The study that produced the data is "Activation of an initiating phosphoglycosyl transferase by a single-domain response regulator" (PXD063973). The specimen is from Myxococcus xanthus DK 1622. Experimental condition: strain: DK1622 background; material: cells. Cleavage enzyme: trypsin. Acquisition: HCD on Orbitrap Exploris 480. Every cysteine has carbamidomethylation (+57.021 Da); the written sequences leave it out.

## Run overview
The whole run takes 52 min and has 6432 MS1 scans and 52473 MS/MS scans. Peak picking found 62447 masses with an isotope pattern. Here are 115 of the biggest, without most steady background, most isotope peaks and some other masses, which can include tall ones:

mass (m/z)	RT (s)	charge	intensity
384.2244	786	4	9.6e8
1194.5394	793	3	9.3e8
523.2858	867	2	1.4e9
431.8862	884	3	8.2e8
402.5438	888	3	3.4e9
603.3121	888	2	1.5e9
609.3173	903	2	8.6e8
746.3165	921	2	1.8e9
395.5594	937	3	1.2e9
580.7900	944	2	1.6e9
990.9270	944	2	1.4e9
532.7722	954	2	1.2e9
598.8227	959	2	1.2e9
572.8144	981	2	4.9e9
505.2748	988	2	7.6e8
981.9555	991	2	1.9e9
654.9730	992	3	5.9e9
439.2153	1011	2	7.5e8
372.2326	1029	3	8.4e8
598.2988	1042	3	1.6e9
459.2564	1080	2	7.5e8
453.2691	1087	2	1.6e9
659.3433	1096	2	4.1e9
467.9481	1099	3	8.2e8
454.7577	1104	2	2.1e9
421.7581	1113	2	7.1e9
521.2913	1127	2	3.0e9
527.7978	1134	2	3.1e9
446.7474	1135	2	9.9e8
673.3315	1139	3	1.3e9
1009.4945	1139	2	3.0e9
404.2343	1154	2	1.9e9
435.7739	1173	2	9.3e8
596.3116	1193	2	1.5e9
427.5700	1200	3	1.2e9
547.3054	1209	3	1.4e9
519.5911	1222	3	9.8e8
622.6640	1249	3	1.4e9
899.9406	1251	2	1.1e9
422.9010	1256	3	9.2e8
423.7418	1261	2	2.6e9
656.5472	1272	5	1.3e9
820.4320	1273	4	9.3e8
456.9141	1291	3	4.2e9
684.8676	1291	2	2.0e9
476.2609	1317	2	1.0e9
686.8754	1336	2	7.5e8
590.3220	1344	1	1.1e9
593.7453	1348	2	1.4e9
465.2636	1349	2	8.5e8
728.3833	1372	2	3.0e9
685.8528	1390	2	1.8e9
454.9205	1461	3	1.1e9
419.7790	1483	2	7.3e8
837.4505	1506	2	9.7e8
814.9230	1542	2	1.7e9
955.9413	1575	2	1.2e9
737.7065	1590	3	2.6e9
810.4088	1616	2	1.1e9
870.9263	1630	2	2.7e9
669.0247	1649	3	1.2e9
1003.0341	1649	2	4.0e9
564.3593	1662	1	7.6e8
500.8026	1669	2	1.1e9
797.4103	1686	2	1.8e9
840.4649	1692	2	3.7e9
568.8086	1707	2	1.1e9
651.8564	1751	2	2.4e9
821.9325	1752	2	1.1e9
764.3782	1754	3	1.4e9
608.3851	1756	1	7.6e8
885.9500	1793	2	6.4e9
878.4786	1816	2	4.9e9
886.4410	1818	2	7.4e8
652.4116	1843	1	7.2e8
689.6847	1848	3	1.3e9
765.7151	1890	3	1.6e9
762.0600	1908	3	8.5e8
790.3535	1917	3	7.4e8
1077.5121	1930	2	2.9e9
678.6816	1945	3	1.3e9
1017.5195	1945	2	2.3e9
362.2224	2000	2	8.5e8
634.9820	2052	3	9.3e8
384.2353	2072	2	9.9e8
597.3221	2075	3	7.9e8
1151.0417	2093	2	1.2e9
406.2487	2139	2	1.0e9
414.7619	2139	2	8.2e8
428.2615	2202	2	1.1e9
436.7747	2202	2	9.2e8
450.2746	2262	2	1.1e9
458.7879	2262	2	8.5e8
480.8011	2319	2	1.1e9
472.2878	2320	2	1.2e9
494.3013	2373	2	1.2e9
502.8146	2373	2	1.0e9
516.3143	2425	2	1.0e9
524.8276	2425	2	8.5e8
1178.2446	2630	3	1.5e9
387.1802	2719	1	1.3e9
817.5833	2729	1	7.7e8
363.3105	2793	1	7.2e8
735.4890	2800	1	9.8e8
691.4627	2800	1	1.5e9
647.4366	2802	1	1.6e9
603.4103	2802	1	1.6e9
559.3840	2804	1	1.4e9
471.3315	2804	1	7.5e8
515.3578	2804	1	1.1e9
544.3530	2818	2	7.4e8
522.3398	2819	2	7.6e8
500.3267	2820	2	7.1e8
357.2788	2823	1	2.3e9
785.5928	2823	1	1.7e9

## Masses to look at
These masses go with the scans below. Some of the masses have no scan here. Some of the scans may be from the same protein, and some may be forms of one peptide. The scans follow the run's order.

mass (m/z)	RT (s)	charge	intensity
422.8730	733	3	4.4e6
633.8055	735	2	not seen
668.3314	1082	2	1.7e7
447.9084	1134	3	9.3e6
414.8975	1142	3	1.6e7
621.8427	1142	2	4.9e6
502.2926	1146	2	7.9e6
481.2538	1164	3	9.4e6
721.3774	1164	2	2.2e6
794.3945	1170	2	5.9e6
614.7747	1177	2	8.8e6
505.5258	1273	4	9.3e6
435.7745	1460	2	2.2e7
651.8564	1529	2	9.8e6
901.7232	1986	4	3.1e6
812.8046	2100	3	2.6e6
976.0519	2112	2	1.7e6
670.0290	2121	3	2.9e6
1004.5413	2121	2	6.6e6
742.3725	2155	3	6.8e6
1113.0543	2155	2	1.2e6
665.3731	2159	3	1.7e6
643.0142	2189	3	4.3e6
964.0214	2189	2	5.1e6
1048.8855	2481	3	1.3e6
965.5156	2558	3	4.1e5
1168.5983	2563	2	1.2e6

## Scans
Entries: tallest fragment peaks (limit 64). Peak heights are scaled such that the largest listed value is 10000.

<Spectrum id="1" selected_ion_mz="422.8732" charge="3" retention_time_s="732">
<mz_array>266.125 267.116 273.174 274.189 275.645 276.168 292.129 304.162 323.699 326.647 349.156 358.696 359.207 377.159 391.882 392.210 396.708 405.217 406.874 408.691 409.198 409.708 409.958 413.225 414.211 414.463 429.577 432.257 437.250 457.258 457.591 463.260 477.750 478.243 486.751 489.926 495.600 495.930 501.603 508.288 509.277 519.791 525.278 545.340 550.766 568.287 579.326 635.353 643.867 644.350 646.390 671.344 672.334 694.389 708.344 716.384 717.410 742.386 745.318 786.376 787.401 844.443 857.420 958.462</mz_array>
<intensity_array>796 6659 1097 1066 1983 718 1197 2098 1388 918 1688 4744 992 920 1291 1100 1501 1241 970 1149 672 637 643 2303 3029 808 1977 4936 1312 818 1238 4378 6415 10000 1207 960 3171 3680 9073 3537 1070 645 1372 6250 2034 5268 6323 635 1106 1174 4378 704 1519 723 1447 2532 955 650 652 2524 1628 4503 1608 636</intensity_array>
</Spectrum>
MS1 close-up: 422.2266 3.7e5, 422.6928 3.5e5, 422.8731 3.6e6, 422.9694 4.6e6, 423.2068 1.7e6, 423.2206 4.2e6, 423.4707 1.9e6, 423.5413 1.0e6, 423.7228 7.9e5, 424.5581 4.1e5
Assignment: MYQGAHAAYVR 99%
From: Uncharacterized protein (MXAN_0816, Q1DE44)
Peak annotations:
m/z 478.24: y9-NH3++
m/z 267.12: a2+
m/z 579.33: y5+
m/z 568.29: y10++
m/z 358.70: y6++
m/z 844.44: y8+
m/z 508.29: y4+
m/z 414.21: y8-NH3++
m/z 716.38: y6+
m/z 437.25: y3+
m/z 405.22: int AAYV
m/z 486.75: y9++
m/z 274.19: y2+
m/z 266.13: int GAH
Probably mixed in: DADTLRGENATLKER, charge 4, m/z 422.97; its peaks: y2+ 304.16, y3+ 432.26, y4+ 545.34, y5+ 646.39, b6+ 672.33

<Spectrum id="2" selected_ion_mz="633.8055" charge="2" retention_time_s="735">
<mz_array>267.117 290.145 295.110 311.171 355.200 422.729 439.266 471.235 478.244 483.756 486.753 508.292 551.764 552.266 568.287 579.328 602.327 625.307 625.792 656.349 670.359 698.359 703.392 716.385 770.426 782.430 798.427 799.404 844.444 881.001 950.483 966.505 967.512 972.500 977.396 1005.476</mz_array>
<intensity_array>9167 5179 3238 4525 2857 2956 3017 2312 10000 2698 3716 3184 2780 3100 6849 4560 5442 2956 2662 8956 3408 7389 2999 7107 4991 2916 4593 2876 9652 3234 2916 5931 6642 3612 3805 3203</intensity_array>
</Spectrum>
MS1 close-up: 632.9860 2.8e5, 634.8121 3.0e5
The same neutral mass as scan 1, at another charge and at about the same time. Shared peaks include that scan's y4+, y5+, y6+, y8+, y9++ and y10++.
Assignment: MYQGAHAAYVR 99%
From: Uncharacterized protein (MXAN_0816, Q1DE44)
Peak annotations:
m/z 478.24: y9-NH3++
m/z 844.44: y8+
m/z 267.12: a2+
m/z 716.39: y6+
m/z 568.29: y10++
m/z 579.33: y5+
m/z 486.75: y9++
m/z 972.50: y9+
m/z 295.11: b2+
m/z 508.29: y4+
m/z 422.73: y8++

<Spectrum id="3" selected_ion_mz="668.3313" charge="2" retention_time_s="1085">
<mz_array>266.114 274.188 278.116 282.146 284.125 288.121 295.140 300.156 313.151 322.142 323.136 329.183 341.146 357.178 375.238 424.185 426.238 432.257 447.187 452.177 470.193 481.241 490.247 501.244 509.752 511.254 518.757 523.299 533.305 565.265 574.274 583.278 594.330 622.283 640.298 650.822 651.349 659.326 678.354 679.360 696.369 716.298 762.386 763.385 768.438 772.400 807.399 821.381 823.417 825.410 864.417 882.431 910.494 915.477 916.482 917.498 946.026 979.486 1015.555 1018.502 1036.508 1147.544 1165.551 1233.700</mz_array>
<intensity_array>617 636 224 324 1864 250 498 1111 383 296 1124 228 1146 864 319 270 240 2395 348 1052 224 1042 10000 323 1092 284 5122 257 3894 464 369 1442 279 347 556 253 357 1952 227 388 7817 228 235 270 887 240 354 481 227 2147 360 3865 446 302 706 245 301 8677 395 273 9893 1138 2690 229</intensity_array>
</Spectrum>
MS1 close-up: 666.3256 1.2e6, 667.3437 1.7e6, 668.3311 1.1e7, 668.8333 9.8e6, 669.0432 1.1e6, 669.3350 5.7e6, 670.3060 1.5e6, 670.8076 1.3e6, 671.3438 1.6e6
Assignment: GLEGPGEYTGTVR 99%
From: Uncharacterized protein (MXAN_0816, Q1DE44)
Peak annotations:
m/z 490.25: y9++
m/z 1036.51: y10+
m/z 979.49: y9+
m/z 696.37: y6+
m/z 518.76: y10++
m/z 533.31: y5+
m/z 882.43: y8+
m/z 1165.55: y11+
m/z 432.26: y4+
m/z 825.41: y7+
m/z 659.33: prec-H2O++
m/z 284.13: int EGP
m/z 583.28: y11++
m/z 341.15: int EGPG
m/z 1147.54: y11-H2O+
m/z 300.16: b3+
m/z 509.75: y10-H2O++
m/z 481.24: y9-H2O++
m/z 357.18: b4+
m/z 274.19: y2+
m/z 266.11: int EGP-H2O
m/z 640.30: b7+
m/z 574.27: y11-H2O++
m/z 864.42: y8-H2O+
m/z 807.40: y7-H2O+
m/z 447.19: int PGEY
m/z 622.28: b7-H2O+
m/z 282.15: b3-H2O+
m/z 375.24: y3+
m/z 322.14: int YTG
m/z 511.25: b6+
m/z 1018.50: y10-H2O+
m/z 329.18: a4+
m/z 678.35: y6-H2O+

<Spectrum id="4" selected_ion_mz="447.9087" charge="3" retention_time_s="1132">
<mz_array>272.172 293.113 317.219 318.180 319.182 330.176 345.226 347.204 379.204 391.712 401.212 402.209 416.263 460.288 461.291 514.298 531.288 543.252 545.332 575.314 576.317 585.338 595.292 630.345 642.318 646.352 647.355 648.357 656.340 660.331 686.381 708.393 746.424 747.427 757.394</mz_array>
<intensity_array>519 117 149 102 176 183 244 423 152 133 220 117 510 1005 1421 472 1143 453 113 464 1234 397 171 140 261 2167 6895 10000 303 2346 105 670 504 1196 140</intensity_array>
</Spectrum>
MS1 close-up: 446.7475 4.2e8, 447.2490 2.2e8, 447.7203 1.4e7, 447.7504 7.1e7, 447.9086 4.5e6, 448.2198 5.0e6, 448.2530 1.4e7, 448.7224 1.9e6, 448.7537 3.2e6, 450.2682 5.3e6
Assignment: VRDGDLTALEPR 90%
From: Uncharacterized protein (MXAN_0816, Q1DE44)
Peak annotations:
m/z 272.17: y2+
m/z 514.30: y4+
m/z 543.25: b5+
m/z 585.34: y5+
m/z 656.34: b6+
m/z 401.21: y3+
m/z 757.39: b7+
m/z 686.38: y6+

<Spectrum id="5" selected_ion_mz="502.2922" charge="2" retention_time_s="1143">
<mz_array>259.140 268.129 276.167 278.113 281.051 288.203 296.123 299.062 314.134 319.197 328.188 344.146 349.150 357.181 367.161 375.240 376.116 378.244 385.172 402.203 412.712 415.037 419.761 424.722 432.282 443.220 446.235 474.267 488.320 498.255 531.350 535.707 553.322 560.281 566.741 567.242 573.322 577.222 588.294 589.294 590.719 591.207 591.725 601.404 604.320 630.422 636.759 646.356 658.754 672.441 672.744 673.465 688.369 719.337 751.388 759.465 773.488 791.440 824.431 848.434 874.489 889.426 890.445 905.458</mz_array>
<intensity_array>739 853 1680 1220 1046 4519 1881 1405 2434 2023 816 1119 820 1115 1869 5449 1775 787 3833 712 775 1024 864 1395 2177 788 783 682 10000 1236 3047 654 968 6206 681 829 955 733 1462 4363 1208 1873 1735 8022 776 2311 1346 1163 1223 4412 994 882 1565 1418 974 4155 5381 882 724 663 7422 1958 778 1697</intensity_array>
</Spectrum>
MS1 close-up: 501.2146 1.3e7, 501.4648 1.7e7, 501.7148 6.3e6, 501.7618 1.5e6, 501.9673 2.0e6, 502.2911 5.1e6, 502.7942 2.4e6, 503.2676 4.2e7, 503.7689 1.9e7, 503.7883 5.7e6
Assignment: ETTALIVTR 99%
From: Uncharacterized protein (MXAN_0816, Q1DE44)
Peak annotations:
m/z 488.32: y4+
m/z 601.40: y5+
m/z 773.49: y7+
m/z 672.44: y6+
m/z 385.17: b4-H2O+
m/z 314.13: b3-H2O+
m/z 276.17: y2+
m/z 498.26: b5-H2O+
m/z 378.24: y7-H2O++
m/z 259.14: y2-NH3+
Probably mixed in: MDEVVLATK, charge 2, m/z 503.27; its peaks: y3+ 319.20, b3+ 376.12, y4+ 432.28, y5+ 531.35, y6+ 630.42, y7+ 759.47, y8+ 874.49

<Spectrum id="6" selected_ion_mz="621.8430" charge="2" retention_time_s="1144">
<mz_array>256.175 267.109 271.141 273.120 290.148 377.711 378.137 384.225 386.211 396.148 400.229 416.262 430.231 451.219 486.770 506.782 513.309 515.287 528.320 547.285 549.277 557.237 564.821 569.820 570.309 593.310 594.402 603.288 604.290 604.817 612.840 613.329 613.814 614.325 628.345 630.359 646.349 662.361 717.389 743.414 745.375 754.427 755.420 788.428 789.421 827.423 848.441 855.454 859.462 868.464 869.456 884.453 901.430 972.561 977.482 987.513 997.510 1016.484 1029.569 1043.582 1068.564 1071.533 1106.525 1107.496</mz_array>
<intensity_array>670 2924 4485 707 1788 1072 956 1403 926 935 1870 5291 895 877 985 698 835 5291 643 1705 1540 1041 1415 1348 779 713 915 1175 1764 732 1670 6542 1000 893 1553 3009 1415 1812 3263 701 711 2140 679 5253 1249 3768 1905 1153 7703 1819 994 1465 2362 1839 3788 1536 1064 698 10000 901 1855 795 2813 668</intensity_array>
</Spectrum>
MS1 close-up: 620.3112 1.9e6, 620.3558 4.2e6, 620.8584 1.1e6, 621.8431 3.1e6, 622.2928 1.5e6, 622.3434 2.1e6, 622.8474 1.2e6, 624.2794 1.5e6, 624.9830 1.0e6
Assignment: VRELDVDGLAR 99%
From: Uncharacterized protein (MXAN_0816, Q1DE44)
Peak annotations:
m/z 613.33: b5+
m/z 416.26: y4+
m/z 827.42: b7+
m/z 630.36: y6+
m/z 1068.56: b10+
m/z 612.84: prec-H2O++
m/z 987.51: y9+
m/z 884.45: b8+
m/z 745.38: y7+
m/z 256.18: b2+

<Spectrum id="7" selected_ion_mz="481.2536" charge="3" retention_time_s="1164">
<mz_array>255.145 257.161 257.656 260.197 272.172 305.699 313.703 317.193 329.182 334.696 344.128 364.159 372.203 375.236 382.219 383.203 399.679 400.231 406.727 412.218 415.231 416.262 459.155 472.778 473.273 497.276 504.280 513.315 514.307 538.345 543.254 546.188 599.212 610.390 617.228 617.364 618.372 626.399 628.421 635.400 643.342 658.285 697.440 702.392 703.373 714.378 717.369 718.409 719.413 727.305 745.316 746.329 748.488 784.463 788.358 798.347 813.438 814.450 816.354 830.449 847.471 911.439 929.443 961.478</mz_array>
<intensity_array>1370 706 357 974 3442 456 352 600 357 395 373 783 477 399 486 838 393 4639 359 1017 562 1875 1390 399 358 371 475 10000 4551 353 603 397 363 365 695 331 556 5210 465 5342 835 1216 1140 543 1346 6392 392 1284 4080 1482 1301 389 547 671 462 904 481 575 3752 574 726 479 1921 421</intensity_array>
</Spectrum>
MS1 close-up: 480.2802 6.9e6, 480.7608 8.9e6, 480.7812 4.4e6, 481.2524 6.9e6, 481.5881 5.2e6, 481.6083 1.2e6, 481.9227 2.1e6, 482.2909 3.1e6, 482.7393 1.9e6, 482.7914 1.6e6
Assignment: KAPDMDSALIQPR 99%
From: Uncharacterized protein (MXAN_0816, Q1DE44)
Peak annotations:
m/z 513.32: y4+
m/z 626.40: y5+
m/z 400.23: y3+
m/z 816.35: b8+
m/z 272.17: y2+
m/z 929.44: b9+
m/z 727.31: b7-H2O+
m/z 459.16: int PDMD
m/z 255.15: y2-NH3+
m/z 745.32: b7+
m/z 658.29: b6+
m/z 697.44: y6+
m/z 412.22: b4+
m/z 798.35: b8-H2O+
m/z 383.20: y3-NH3+
m/z 364.16: b7-H2O++
m/z 257.16: y4++
m/z 617.23: int PDMDSA
m/z 784.46: y7+
m/z 543.25: b5+
m/z 382.22: y3-H2O+
m/z 911.44: b9-H2O+
m/z 788.36: a8+
m/z 546.19: int PDMDS
m/z 399.68: b8-H2O++
m/z 344.13: int PDM
m/z 313.70: y5++

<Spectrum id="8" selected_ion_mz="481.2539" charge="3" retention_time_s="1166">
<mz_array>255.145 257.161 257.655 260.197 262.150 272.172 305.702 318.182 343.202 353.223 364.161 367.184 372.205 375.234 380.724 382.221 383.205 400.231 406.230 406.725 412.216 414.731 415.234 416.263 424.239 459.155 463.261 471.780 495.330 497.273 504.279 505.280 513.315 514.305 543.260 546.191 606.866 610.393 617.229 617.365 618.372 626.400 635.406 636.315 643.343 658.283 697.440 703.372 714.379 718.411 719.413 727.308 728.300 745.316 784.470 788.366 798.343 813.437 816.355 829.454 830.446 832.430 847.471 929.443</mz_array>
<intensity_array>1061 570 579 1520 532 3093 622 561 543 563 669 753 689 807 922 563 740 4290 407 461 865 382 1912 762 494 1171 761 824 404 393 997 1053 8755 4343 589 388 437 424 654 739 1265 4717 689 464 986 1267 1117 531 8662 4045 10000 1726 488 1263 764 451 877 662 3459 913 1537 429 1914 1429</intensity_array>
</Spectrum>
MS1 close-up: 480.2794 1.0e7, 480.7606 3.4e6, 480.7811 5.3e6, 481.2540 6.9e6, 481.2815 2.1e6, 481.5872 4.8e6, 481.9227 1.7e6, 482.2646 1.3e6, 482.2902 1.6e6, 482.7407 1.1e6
The same precursor as scan 7 and at about the same time. Shared peaks include scan 7's b9+, y2+, y3+, y4+, y4++, y5+, y6+ and y7+.
Assignment: KAPDMDSALIQPR 99%
From: Uncharacterized protein (MXAN_0816, Q1DE44)
Peak annotations:
m/z 513.32: y4+
m/z 626.40: y5+
m/z 400.23: y3+
m/z 816.36: b8+
m/z 272.17: y2+
m/z 727.31: b7-H2O+
m/z 929.44: b9+
m/z 658.28: b6+
m/z 745.32: b7+
m/z 459.16: int PDMD
m/z 697.44: y6+
m/z 255.15: y2-NH3+
m/z 798.34: b8-H2O+
m/z 412.22: b4+
m/z 784.47: y7+
m/z 383.21: y3-NH3+
m/z 364.16: b7-H2O++
m/z 543.26: b5+
m/z 257.16: y4++
m/z 382.22: y3-H2O+
m/z 728.30: b7-NH3+
m/z 788.37: a8+
m/z 546.19: int PDMDS

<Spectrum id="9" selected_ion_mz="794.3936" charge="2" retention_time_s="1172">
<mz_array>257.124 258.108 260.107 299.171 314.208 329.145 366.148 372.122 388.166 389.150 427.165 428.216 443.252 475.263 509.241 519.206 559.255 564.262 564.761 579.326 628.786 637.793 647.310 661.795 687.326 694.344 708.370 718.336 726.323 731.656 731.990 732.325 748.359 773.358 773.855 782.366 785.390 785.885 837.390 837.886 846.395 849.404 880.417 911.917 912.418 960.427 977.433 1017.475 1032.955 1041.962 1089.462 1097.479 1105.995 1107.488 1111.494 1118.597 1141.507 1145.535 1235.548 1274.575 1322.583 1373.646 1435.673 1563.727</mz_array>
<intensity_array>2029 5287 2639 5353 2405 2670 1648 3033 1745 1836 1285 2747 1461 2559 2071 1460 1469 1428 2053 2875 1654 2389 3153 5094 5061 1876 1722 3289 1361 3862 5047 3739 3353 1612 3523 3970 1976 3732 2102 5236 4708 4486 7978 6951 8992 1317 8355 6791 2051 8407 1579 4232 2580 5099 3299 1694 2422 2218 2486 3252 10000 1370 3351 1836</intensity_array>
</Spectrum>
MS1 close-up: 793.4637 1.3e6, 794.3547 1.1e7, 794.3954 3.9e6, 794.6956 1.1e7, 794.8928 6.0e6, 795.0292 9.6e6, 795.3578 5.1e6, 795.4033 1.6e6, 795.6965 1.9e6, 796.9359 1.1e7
Assignment: TLVEQHGEDSLGFR 99%
From: Uncharacterized protein (MXAN_0816, Q1DE44)
Peak annotations:
m/z 880.42: y8+
m/z 1017.48: y9+
m/z 687.33: y12++
m/z 785.89: prec-NH3++
m/z 748.36: b7-NH3+
m/z 1274.58: y11+
m/z 579.33: y5+
m/z 475.26: y4-NH3+
m/z 314.21: b3+
m/z 637.79: y11++
m/z 1145.54: y10+
m/z 509.24: y9++
m/z 564.76: y10-NH3++
m/z 785.39: prec-H2O++
m/z 708.37: b6+
m/z 628.79: y11-H2O++
m/z 443.25: b4+
m/z 564.26: y10-H2O++
m/z 1373.65: y12+
Probably mixed in: VAQEMMQQISQEETTGDRDGK, charge 3, m/z 794.36; its peaks: b3+ 299.17, b4+ 428.22, b5+ 559.26, y6+ 647.31, y8+ 849.40, y10+ 1107.49, y11+ 1235.55, y12+ 1322.58, y13+ 1435.67, y14+ 1563.73

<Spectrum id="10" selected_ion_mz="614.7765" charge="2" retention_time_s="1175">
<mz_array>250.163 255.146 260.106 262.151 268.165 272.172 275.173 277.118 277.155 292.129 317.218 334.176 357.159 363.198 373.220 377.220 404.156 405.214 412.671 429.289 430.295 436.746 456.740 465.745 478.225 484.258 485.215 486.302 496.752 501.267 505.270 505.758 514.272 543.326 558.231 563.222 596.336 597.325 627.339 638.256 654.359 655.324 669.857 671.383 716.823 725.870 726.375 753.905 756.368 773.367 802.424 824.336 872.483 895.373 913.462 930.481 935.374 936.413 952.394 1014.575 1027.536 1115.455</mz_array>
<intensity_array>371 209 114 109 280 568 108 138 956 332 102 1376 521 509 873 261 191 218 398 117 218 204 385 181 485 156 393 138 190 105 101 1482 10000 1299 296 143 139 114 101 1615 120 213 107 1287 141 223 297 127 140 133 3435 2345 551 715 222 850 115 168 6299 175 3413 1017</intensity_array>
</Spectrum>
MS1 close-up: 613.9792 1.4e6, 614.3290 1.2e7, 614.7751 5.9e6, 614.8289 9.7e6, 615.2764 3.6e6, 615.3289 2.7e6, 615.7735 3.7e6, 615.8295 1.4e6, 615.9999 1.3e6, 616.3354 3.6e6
Assignment: LYGAWCDTSR 99%
From: Uncharacterized protein (MXAN_0816, Q1DE44)
Peak annotations:
m/z 952.39: y8+
m/z 824.34: y6+
m/z 638.26: y5+
m/z 334.18: b3+
m/z 1115.46: y9+
m/z 277.16: b2+
m/z 895.37: y7+
m/z 363.20: y3+
m/z 478.23: y4+
m/z 412.67: y6++
m/z 292.13: int YGA
m/z 558.23: y9++
m/z 377.22: a4+
m/z 405.21: b4+
m/z 404.16: y6-NH3++
m/z 935.37: y8-NH3+
m/z 262.15: y2+
Probably mixed in: TVPQMQGITPR, charge 2, m/z 614.33; its peaks: y2+ 272.17, y3+ 373.22, y4+ 486.30, y5+ 543.33, y6+ 671.38, y7+ 802.42, y8+ 930.48, y9+ 1027.54

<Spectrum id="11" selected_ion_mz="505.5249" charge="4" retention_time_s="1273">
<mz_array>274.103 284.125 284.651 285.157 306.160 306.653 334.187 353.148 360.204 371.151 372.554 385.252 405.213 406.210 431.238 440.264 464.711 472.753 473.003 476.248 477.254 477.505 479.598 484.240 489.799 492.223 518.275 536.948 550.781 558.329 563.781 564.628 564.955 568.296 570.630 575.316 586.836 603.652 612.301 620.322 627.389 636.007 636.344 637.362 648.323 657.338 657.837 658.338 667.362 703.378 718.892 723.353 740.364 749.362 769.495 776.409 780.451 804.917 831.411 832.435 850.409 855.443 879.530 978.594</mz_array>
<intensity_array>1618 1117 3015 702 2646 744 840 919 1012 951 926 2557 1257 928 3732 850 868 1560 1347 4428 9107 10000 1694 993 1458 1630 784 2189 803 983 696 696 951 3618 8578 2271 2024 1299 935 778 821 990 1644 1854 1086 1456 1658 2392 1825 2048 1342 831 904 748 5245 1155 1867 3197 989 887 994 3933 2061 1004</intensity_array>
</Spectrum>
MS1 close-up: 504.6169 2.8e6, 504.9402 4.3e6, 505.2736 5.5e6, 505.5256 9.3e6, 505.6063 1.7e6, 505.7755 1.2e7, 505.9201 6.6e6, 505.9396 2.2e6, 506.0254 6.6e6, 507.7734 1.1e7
Assignment: LPVTGDYTGHVVLVHAQGR 99%
From: Uncharacterized protein (MXAN_0816, Q1DE44)
Peak annotations:
m/z 477.51: y18++++ isotope
m/z 477.25: y18++++
m/z 570.63: y16+++
m/z 855.44: y16++
m/z 431.24: y4+
m/z 568.30: y5+
m/z 804.92: y15++
m/z 284.65: y5++
m/z 536.95: y15+++
m/z 879.53: y8+
m/z 586.84: y11++
m/z 780.45: y7+
m/z 637.36: y12++
m/z 667.36: y6+
m/z 479.60: y13+++
m/z 636.34: y18+++ isotope
m/z 274.10: int TGD
m/z 489.80: y9++
m/z 718.89: y13++
m/z 603.65: y17+++
m/z 776.41: y14++
m/z 360.20: y3+
m/z 978.59: y9+
m/z 636.01: y18+++
m/z 558.33: y10++
m/z 372.55: y10+++
m/z 440.26: y8++
m/z 334.19: y6++
m/z 620.32: b12++
Probably mixed in: VVPDASLQQVATER, charge 3, m/z 504.94; its peaks: y3+ 405.21, y4+ 476.25, y5+ 575.32, y6+ 703.38

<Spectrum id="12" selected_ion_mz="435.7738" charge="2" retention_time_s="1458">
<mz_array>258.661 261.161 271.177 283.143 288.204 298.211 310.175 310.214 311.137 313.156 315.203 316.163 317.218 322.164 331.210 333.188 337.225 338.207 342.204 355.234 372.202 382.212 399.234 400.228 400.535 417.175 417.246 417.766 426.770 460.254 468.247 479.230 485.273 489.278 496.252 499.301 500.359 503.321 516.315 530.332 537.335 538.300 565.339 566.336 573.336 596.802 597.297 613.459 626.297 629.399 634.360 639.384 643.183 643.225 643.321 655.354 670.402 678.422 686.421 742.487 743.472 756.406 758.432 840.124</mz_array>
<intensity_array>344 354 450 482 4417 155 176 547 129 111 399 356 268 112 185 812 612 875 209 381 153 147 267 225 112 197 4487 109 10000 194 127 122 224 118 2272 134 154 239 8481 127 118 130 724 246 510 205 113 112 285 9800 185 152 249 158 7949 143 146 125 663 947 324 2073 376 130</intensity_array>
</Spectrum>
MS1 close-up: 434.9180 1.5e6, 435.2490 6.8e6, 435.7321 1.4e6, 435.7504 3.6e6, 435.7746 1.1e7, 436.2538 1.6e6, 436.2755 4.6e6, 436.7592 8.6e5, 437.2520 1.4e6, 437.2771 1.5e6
Assignment: QLIVELR 95%
From: Uncharacterized protein (MXAN_0816, Q1DE44)
Peak annotations:
m/z 426.77: prec-H2O++
m/z 629.40: y5+
m/z 516.32: y4+
m/z 417.25: y3+
m/z 288.20: y2+
m/z 742.49: y6+
m/z 338.21: b3-NH3+
m/z 565.34: b5-H2O+
m/z 337.23: b3-H2O+
m/z 271.18: y2-NH3+
m/z 315.20: y5++
m/z 355.23: b3+
m/z 258.66: y4++
m/z 399.23: y3-H2O+
m/z 342.20: int IVE
m/z 678.42: b6-H2O+
Probably mixed in: KLNEIAMSVIGK, charge 3, m/z 434.92; its peaks: y3+ 317.22, b4+ 485.27, y5+ 503.32, y6+ 634.36

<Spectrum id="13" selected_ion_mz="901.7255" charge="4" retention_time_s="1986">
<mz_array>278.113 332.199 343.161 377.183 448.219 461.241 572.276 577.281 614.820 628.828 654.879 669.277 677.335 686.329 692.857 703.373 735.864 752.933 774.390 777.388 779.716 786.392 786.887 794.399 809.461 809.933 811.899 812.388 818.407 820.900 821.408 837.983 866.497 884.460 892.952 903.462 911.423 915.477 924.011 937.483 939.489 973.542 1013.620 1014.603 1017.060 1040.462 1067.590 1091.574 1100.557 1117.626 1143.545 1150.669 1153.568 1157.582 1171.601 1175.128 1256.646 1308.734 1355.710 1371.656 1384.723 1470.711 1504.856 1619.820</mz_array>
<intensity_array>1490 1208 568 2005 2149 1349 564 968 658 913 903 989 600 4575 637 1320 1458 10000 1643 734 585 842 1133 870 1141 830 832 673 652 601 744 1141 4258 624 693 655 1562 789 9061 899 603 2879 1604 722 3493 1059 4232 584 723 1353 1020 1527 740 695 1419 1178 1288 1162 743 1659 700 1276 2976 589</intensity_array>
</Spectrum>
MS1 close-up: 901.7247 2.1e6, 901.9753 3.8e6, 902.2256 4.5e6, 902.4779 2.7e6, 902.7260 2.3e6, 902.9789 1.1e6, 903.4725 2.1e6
Assignment: FALEGGKPDGGNLDVTSVDGGIPVSAHGSGALLLNLR 90%
From: Uncharacterized protein (MXAN_0816, Q1DE44)
Peak annotations:
m/z 752.93: y15++
m/z 924.01: y19++
m/z 686.33: b14++
m/z 866.50: y18++
m/z 1067.59: y22++
m/z 1017.06: y21++
m/z 1504.86: y15+
m/z 973.54: y20++
m/z 1371.66: b14+
m/z 1013.62: y10+
m/z 1150.67: y11+
m/z 735.86: b15++
m/z 461.24: b4+
m/z 703.37: b7+
m/z 1256.65: b13+
m/z 1470.71: b15+
m/z 332.20: b3+
m/z 1308.73: y13+
m/z 809.46: y16++
m/z 837.98: y17++
m/z 786.89: b16++ isotope
m/z 1143.55: b12+
m/z 628.83: b13++
m/z 654.88: y13++
m/z 786.39: b16++
m/z 821.41: b17-H2O++ isotope
m/z 777.39: b16-H2O++
m/z 820.90: b17-H2O++
m/z 677.34: b14-H2O++
m/z 1091.57: y34+++
m/z 343.16: int NLD
m/z 572.28: b12++

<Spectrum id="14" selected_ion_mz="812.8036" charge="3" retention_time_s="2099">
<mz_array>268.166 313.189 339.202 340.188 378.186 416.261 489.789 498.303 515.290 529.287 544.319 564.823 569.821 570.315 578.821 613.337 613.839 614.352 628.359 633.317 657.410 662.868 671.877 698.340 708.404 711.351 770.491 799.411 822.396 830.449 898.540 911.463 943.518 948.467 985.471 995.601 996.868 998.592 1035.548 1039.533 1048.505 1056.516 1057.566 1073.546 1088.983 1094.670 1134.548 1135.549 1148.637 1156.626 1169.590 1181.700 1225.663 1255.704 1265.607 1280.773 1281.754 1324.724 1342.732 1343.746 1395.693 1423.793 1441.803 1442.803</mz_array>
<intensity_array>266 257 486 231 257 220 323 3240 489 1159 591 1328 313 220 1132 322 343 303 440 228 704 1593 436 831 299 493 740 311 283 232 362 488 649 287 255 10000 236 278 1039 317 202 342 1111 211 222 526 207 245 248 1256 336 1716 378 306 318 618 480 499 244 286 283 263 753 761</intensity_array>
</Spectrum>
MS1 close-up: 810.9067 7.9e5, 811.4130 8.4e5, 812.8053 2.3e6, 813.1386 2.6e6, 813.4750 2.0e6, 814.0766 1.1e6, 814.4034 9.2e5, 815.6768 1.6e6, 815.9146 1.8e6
Assignment: LPFKETAGVGGVVSVPQLLQLQR 99%
From: Uncharacterized protein (MXAN_0816, Q1DE44)
Peak annotations:
m/z 995.60: y8+
m/z 498.30: y8++
m/z 1181.70: y10+
m/z 662.87: b14-H2O++
m/z 1156.63: b12+
m/z 529.29: b11++
m/z 578.82: b12++
m/z 1057.57: b11+
m/z 1442.80: b15+ isotope
m/z 1441.80: b15+
m/z 770.49: y6+
m/z 657.41: y5+
m/z 943.52: b9+
m/z 1280.77: y11+
m/z 544.32: y4+
m/z 1094.67: y9+
m/z 1324.72: b14-H2O+
m/z 339.20: int PQL
m/z 628.36: b13++
m/z 671.88: b14++
m/z 898.54: y7+
m/z 489.79: y8-NH3++
m/z 569.82: b12-H2O++
m/z 1255.70: b13+
m/z 1343.75: b14+ isotope
m/z 1423.79: b15-H2O+
m/z 313.19: int VGGV
m/z 1342.73: b14+
m/z 416.26: y3+
m/z 570.32: b12-NH3++

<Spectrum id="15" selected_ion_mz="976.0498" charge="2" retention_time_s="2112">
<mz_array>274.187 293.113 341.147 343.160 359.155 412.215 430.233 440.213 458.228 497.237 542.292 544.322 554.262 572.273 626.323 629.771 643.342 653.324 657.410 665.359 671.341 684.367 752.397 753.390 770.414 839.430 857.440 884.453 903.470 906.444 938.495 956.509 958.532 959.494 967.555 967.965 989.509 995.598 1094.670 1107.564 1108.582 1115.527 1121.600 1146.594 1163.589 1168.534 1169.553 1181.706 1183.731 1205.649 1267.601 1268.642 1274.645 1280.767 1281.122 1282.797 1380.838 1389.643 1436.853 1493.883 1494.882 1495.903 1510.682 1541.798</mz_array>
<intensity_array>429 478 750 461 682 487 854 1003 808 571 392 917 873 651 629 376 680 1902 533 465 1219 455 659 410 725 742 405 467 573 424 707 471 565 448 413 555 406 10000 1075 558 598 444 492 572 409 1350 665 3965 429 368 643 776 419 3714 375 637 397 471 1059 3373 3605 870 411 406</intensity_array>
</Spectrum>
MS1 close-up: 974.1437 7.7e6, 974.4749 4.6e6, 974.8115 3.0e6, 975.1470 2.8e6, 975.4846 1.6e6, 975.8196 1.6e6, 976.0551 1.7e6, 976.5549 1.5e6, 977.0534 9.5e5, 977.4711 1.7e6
Compared with scan 14, this peptide measures about 485.30 Da lighter. Recurring here: scan 14's y4+, y5+, y8+, y9+, y10+ and y11+. Shifted by that mass: scan 14's b11+ to 572.27 (b7+ here), b13+ to 770.41 (b9+ here), b14+ to 857.44 (b10+ here), b15+ to 956.51 (b11+ here).
Assignment: ETAGVGGVVSVPQLLQLQR 99%
From: Uncharacterized protein (MXAN_0816, Q1DE44)
Peak annotations:
m/z 995.60: y8+
m/z 1181.71: y10+
m/z 1280.77: y11+
m/z 1494.88: y14+ isotope
m/z 1493.88: y14+
m/z 653.32: b8-H2O+
m/z 671.34: b8+
m/z 1094.67: y9+
m/z 1436.85: y13+
m/z 440.21: b5-H2O+
m/z 544.32: y4+
m/z 554.26: b7-H2O+
m/z 430.23: a5+
m/z 458.23: b5+
m/z 341.15: b4-H2O+
m/z 839.43: b10-H2O+
m/z 770.41: b9+
m/z 938.50: b11-H2O+
m/z 359.16: b4+
m/z 643.34: a8+
m/z 752.40: b9-H2O+
m/z 572.27: b7+
m/z 497.24: b6-H2O+
m/z 657.41: y5+
m/z 956.51: b11+
m/z 967.56: prec-NH3++
m/z 1163.59: b13-H2O+
m/z 857.44: b10+

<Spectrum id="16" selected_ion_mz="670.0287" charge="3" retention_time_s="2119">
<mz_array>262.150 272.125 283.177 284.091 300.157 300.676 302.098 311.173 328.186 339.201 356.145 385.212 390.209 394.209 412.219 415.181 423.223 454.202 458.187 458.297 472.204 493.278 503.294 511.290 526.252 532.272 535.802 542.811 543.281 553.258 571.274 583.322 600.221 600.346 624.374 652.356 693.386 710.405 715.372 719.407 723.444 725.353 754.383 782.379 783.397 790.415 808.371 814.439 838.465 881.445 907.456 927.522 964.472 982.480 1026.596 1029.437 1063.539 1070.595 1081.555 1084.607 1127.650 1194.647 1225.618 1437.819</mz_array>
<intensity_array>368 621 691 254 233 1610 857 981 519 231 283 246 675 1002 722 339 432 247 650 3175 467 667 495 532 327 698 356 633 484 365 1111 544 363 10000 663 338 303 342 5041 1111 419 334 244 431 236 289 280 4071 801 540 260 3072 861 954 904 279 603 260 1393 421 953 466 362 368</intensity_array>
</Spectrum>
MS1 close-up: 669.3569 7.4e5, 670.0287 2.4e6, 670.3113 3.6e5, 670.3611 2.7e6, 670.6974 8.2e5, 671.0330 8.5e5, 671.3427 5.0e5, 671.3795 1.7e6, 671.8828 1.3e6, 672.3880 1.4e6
Assignment: GVDGELPGGVTVLVDPLQSR 99%
From: Uncharacterized protein (MXAN_0816, Q1DE44)
Peak annotations:
m/z 600.35: y5+
m/z 715.37: y6+
m/z 814.44: y7+
m/z 927.52: y8+
m/z 300.68: y5++
m/z 1081.56: b12+
m/z 571.27: b6+
m/z 719.41: y14++
m/z 311.17: int PGGV
m/z 982.48: b11+
m/z 1127.65: y10+
m/z 1026.60: y9+
m/z 964.47: b11-H2O+
m/z 302.10: int DGE
m/z 412.22: int PGGVT
m/z 390.21: y3+
m/z 458.19: b5+
m/z 272.13: b3+
m/z 1063.54: b12-H2O+
m/z 583.32: y5-NH3+
m/z 881.45: b10+
m/z 511.29: int PGGVTV
m/z 328.19: int LVD
m/z 503.29: y4+
m/z 543.28: a6+
m/z 1194.65: b13+
m/z 782.38: b9+
m/z 262.15: y2+
m/z 1437.82: y14+
m/z 553.26: b6-H2O+
m/z 710.41: y14-H2O++
m/z 415.18: int DGEL
m/z 725.35: b8+
m/z 284.09: int DGE-H2O
m/z 300.16: int GEL
m/z 339.20: int PLQ

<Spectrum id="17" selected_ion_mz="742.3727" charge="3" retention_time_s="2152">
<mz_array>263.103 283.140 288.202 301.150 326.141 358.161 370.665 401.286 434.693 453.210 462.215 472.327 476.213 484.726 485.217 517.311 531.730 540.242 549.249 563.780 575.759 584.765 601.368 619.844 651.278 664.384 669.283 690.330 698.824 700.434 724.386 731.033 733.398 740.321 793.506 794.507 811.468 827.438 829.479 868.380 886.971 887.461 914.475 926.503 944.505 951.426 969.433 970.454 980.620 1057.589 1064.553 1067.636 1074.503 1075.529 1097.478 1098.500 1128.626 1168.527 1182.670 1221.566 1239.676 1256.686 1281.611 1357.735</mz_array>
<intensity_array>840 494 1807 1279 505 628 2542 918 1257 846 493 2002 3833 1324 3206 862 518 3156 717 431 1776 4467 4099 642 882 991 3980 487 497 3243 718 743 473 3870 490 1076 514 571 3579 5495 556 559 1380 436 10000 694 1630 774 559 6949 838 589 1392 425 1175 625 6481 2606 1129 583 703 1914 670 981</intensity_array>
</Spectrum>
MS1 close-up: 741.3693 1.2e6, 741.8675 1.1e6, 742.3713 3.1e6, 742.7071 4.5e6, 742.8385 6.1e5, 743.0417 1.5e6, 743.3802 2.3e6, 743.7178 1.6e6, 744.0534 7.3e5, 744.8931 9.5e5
Assignment: HVSESEAQTQALDEVEALLR 99%
From: Uncharacterized protein (MXAN_0816, Q1DE44)
Peak annotations:
m/z 944.51: y8+
m/z 1057.59: y9+
m/z 1128.63: y10+
m/z 868.38: b8+
m/z 584.77: b11++
m/z 601.37: y5+
m/z 669.28: b6+
m/z 740.32: b7+
m/z 476.21: b9-H2O++
m/z 829.48: y7+
m/z 700.43: y6+
m/z 485.22: b9++
m/z 540.24: b5+
m/z 1168.53: b11+
m/z 370.67: b7++
m/z 472.33: y4+
m/z 1256.69: y11+
m/z 288.20: y2+
m/z 575.76: b11-H2O++
m/z 969.43: b9+
m/z 301.15: int AQT
m/z 434.69: b8++
m/z 1097.48: b10+
m/z 1357.74: y12+
m/z 401.29: y3+
m/z 651.28: b6-H2O+
m/z 453.21: b4+
m/z 549.25: b10++
m/z 951.43: b9-H2O+
m/z 1281.61: b12+
m/z 619.84: y11-H2O++
m/z 358.16: int LDE
m/z 811.47: y7-H2O+
m/z 326.14: b6-H2O++
m/z 698.82: b13++
m/z 283.14: int AQT-H2O
m/z 926.50: y8-H2O+
Probably mixed in: DFFCSYFGATLR, charge 2, m/z 742.34; its peaks: b2+ 263.10, y5+ 517.31, y7+ 827.44, y8+ 914.48, y9+ 1074.50, y10+ 1221.57

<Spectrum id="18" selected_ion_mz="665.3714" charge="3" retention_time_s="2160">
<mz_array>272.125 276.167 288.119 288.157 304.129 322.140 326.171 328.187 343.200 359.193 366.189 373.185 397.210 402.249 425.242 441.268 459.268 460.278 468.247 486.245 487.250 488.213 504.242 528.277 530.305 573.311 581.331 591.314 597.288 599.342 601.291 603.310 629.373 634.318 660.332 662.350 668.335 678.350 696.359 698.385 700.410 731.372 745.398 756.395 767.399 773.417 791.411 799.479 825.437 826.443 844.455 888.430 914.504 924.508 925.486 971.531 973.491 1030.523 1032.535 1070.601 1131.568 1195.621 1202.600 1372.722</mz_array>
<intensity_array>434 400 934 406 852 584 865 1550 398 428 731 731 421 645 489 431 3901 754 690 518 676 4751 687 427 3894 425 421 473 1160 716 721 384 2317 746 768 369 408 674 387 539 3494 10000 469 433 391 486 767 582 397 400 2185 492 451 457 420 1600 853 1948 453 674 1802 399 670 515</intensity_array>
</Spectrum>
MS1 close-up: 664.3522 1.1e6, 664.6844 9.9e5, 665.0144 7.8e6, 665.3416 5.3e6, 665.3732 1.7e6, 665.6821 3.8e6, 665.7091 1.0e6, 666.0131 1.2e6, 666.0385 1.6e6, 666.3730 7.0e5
Assignment: VDLLSAPEVVGDVAVAGGVAR 99%
From: Uncharacterized protein (MXAN_0816, Q1DE44)
Peak annotations:
m/z 459.27: y5+
m/z 530.31: y6+
m/z 700.41: y8+
m/z 629.37: y7+
m/z 971.53: y11+
m/z 328.19: b3+
m/z 597.29: int PEVVGD
m/z 326.17: int PEV
m/z 599.34: b6+
m/z 1070.60: y12+
m/z 402.25: y4+
m/z 799.48: y9+
m/z 698.39: y15++
m/z 425.24: int PEVV
m/z 924.51: b9+
m/z 914.50: y10+
m/z 272.13: int VGD
m/z 441.27: b4+
m/z 397.21: int APEV
m/z 581.33: b6-H2O+
m/z 826.44: b8+ isotope
m/z 1195.62: b12+
m/z 825.44: b8+
Probably mixed in: TVSSFVGLATGELPFQDPK, charge 3, m/z 665.02; its peaks: b3+ 288.16, y3+ 359.19, y4+ 487.25, y5+ 634.32, b7+ 678.35, y6+ 731.37, y7+ 844.46, y9+ 1030.52, y10+ 1131.57, y11+ 1202.60

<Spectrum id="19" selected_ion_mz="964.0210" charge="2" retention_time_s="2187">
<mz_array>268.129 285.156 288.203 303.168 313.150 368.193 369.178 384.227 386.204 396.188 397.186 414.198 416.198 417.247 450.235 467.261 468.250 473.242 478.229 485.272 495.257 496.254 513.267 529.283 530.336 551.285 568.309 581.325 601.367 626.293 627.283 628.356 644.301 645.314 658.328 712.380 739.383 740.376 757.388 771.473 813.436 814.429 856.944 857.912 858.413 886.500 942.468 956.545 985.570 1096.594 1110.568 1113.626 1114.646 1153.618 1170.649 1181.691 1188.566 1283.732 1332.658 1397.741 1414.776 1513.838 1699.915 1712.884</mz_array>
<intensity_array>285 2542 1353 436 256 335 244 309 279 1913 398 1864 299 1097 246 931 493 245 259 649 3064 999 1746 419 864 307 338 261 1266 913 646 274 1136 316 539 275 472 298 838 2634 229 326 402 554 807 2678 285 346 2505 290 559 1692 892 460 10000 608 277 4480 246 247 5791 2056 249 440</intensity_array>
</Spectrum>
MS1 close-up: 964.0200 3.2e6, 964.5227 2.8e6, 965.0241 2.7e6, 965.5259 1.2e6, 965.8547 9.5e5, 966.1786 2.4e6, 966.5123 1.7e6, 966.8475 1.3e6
Assignment: EVGQVMLGQVDGLALEIR 99%
From: Uncharacterized protein (MXAN_0816, Q1DE44)
Peak annotations:
m/z 1170.65: y11+
m/z 1414.78: y13+
m/z 1283.73: y12+
m/z 495.26: b5-H2O+
m/z 886.50: y8+
m/z 771.47: y7+
m/z 285.16: int VGQ
m/z 985.57: y9+
m/z 1513.84: y14+
m/z 396.19: b4-H2O+
m/z 414.20: b4+
m/z 513.27: b5+
m/z 1113.63: y10+
m/z 288.20: y2+
m/z 601.37: y5+
m/z 644.30: b6+
m/z 417.25: y3+
m/z 626.29: b6-H2O+
m/z 530.34: y4+
m/z 757.39: b7+
m/z 485.27: a5+
m/z 627.28: b6-NH3+
m/z 739.38: b7-H2O+
m/z 1153.62: y11-NH3+
m/z 384.23: int VGQV
m/z 416.20: int GQVM
m/z 1096.59: y10-NH3+
m/z 942.47: b9+
m/z 268.13: b3-H2O+
m/z 386.20: a4+
m/z 1397.74: y13-NH3+

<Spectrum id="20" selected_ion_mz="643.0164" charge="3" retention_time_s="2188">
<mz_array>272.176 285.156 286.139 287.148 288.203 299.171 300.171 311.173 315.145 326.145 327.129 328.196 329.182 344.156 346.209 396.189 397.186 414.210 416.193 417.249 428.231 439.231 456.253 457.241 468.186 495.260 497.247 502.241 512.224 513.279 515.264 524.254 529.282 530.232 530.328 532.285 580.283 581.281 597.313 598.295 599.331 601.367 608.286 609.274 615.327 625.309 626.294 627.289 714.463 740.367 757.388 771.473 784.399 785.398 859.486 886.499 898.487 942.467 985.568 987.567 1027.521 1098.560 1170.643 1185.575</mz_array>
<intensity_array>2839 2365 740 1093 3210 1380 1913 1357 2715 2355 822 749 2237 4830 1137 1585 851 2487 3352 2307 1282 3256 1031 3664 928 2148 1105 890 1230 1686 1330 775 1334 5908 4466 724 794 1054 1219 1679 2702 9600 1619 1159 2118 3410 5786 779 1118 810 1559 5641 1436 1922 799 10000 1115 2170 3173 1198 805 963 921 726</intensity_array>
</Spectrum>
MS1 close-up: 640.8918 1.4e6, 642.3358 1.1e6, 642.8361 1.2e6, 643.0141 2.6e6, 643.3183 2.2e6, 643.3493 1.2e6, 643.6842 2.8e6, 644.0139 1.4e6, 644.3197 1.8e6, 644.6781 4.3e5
Same neutral mass as scan 19, at another charge and at about the same time. Recurring here: scan 19's y2+, y3+, y4+, y5+, y7+, y8+, y9+ and y11+.
Assignment: EVGQVMLGQVDGLALEIR 99%
From: Uncharacterized protein (MXAN_0816, Q1DE44)
Peak annotations:
m/z 886.50: y8+
m/z 601.37: y5+
m/z 626.29: b6-H2O+
m/z 771.47: y7+
m/z 530.33: y4+
m/z 416.19: int GQVM
m/z 288.20: y2+
m/z 985.57: y9+
m/z 285.16: int VGQ
m/z 417.25: y3+
m/z 942.47: b9+
m/z 495.26: b5-H2O+
m/z 396.19: b4-H2O+
m/z 757.39: b7+
m/z 299.17: int LGQ
m/z 714.46: y6+
m/z 1170.64: y11+
m/z 740.37: b7-NH3+
m/z 627.29: b6-NH3+
m/z 286.14: b3+

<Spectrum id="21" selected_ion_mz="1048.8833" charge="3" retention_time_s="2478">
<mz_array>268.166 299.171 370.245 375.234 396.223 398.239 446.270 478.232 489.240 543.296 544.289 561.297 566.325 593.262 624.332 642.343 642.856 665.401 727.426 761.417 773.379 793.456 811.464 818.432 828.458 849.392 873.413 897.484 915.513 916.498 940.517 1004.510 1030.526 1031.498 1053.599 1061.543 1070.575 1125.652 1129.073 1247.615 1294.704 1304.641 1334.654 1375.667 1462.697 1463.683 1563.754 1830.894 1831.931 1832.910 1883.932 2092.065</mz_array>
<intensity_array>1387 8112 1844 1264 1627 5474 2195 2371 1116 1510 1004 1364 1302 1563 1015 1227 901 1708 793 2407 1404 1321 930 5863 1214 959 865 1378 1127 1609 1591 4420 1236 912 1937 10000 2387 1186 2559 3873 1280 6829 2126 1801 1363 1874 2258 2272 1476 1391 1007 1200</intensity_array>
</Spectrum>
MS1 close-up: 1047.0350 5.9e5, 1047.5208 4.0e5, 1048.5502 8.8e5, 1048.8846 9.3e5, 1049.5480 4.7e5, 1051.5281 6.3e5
Assignment: VQAVPAVQFIATSPAVTSAGWGWGSIDATVR selected as M+2 99%
From: Uncharacterized protein (MXAN_0816, Q1DE44)
Peak annotations:
m/z 1061.54: y10+
m/z 299.17: b3+
m/z 1304.64: y12+
m/z 818.43: y8+
m/z 398.24: b4+
m/z 1004.51: y9+
m/z 1247.62: y11+
m/z 761.42: y7+
m/z 1830.89: y18+
m/z 1563.75: y15+
m/z 446.27: y4+
m/z 1053.60: b10+
m/z 370.25: a4+
m/z 1375.67: y13+
m/z 665.40: b7+
m/z 396.22: int QAVP
m/z 940.52: b9+
m/z 543.30: y5-H2O+
m/z 773.38: y15-H2O++
m/z 268.17: int AVP
m/z 561.30: y5+
m/z 1462.70: y14+
m/z 793.46: b8+
m/z 566.33: b6+
m/z 1294.70: b13-H2O+
m/z 375.23: y3+

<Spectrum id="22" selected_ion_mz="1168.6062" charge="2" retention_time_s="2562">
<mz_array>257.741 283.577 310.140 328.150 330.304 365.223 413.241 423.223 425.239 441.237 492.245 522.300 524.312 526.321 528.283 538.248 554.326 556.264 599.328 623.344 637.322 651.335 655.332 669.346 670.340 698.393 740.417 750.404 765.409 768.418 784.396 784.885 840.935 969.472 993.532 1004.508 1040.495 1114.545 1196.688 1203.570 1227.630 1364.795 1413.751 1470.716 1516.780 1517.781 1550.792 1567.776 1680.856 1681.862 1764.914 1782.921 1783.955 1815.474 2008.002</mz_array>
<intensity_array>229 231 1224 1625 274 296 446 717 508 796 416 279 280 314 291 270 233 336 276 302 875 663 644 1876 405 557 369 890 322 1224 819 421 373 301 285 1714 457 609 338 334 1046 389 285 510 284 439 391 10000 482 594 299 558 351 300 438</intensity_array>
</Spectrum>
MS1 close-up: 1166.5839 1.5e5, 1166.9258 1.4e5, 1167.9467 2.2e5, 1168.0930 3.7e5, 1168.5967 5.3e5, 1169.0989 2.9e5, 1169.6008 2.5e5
Assignment: LDVPETLPGWLTEADVAYFAK selected as M+1 90%
From: Epoxide hydrolase (MXAN_1644, Q1DBS7)
Peak annotations:
m/z 1567.78: y14+
m/z 1004.51: y18++
m/z 328.15: int PET
m/z 310.14: int PET-H2O
m/z 768.42: b7+
m/z 1227.63: y11+
m/z 750.40: b7-H2O+
m/z 637.32: b6-H2O+
m/z 784.40: y14++
m/z 441.24: int PETL
m/z 655.33: b6+
m/z 1114.55: y10+
m/z 1681.86: y15+ isotope
m/z 698.39: y6+
m/z 1470.72: y13+
m/z 425.24: b4+
m/z 1680.86: y15+
m/z 2008.00: y18+
m/z 840.94: y15++
m/z 740.42: a7+
m/z 1764.91: y16-NH3+
m/z 365.22: y3+
m/z 528.28: y4+
m/z 599.33: y5+

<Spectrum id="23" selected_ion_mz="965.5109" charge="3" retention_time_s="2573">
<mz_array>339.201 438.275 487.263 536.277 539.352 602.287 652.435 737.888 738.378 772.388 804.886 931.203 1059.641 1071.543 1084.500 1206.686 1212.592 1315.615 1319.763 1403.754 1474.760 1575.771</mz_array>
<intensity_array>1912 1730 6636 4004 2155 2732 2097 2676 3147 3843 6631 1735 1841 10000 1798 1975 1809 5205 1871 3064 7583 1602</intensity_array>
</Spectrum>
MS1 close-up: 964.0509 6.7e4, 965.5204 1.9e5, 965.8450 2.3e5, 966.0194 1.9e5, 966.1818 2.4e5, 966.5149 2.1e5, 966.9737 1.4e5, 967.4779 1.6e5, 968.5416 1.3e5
Assignment: LALALGLAGDPDVLFLDEPTTGLDPQSR 90%
From: ABC transporter, ATP-binding protein (MXAN_1597, Q1DBX4)
Peak annotations:
m/z 1071.54: y10+
m/z 487.26: y4+
m/z 1315.62: y12+
m/z 536.28: y10++
m/z 772.39: y7+
m/z 602.29: y5+
m/z 539.35: b6+
m/z 652.44: b7+
m/z 1206.69: b13+
m/z 1319.76: b14+
m/z 1575.77: y14+

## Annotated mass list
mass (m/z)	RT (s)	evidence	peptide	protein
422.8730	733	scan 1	MYQGAHAAYVR	Uncharacterized protein (Q1DE44)
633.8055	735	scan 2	MYQGAHAAYVR	Uncharacterized protein (Q1DE44)
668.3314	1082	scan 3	GLEGPGEYTGTVR	Uncharacterized protein (Q1DE44)
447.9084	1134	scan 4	VRDGDLTALEPR	Uncharacterized protein (Q1DE44)
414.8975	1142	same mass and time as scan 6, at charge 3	VRELDVDGLAR	Uncharacterized protein (Q1DE44)
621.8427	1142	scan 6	VRELDVDGLAR	Uncharacterized protein (Q1DE44)
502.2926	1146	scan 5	ETTALIVTR	Uncharacterized protein (Q1DE44)
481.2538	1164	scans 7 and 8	KAPDMDSALIQPR	Uncharacterized protein (Q1DE44)
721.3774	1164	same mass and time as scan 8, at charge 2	KAPDMDSALIQPR	Uncharacterized protein (Q1DE44)
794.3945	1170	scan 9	TLVEQHGEDSLGFR	Uncharacterized protein (Q1DE44)
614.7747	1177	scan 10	LYGAWCDTSR	Uncharacterized protein (Q1DE44)
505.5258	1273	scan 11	LPVTGDYTGHVVLVHAQGR	Uncharacterized protein (Q1DE44)
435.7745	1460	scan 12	QLIVELR	Uncharacterized protein (Q1DE44)
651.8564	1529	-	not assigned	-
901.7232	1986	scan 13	FALEGGKPDGGNLDVTSVDGGIPVSAHGSGALLLNLR	Uncharacterized protein (Q1DE44)
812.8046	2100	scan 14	LPFKETAGVGGVVSVPQLLQLQR	Uncharacterized protein (Q1DE44)
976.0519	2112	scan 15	ETAGVGGVVSVPQLLQLQR	Uncharacterized protein (Q1DE44)
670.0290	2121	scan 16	GVDGELPGGVTVLVDPLQSR	Uncharacterized protein (Q1DE44)
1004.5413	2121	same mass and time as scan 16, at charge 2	GVDGELPGGVTVLVDPLQSR	Uncharacterized protein (Q1DE44)
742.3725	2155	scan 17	HVSESEAQTQALDEVEALLR	Uncharacterized protein (Q1DE44)
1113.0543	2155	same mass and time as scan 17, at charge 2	HVSESEAQTQALDEVEALLR	Uncharacterized protein (Q1DE44)
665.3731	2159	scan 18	VDLLSAPEVVGDVAVAGGVAR	Uncharacterized protein (Q1DE44)
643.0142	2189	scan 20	EVGQVMLGQVDGLALEIR	Uncharacterized protein (Q1DE44)
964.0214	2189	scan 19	EVGQVMLGQVDGLALEIR	Uncharacterized protein (Q1DE44)
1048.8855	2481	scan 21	VQAVPAVQFIATSPAVTSAGWGWGSIDATVR selected as M+2	Uncharacterized protein (Q1DE44)
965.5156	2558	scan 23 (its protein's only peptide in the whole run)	LALALGLAGDPDVLFLDEPTTGLDPQSR	ABC transporter, ATP-binding protein (Q1DBX4) (rests on one peptide)
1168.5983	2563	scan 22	LDVPETLPGWLTEADVAYFAK selected as M+1	Epoxide hydrolase (Q1DBS7)

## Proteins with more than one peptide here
- Scans 1, 2, 3, 4, 5, 6, 7, 8, 9, 10, 11, 12, 13, 14, 15, 16, 17, 18, 19, 20 and 21: 18 peptides of Uncharacterized protein (MXAN_0816, Q1DE44). These scans cover residues 65-105, 142-236, 242-291, 366-383, 391-402, 405-414, 456-466, 482-495, 584-601 and 609-628 of its 796 residues.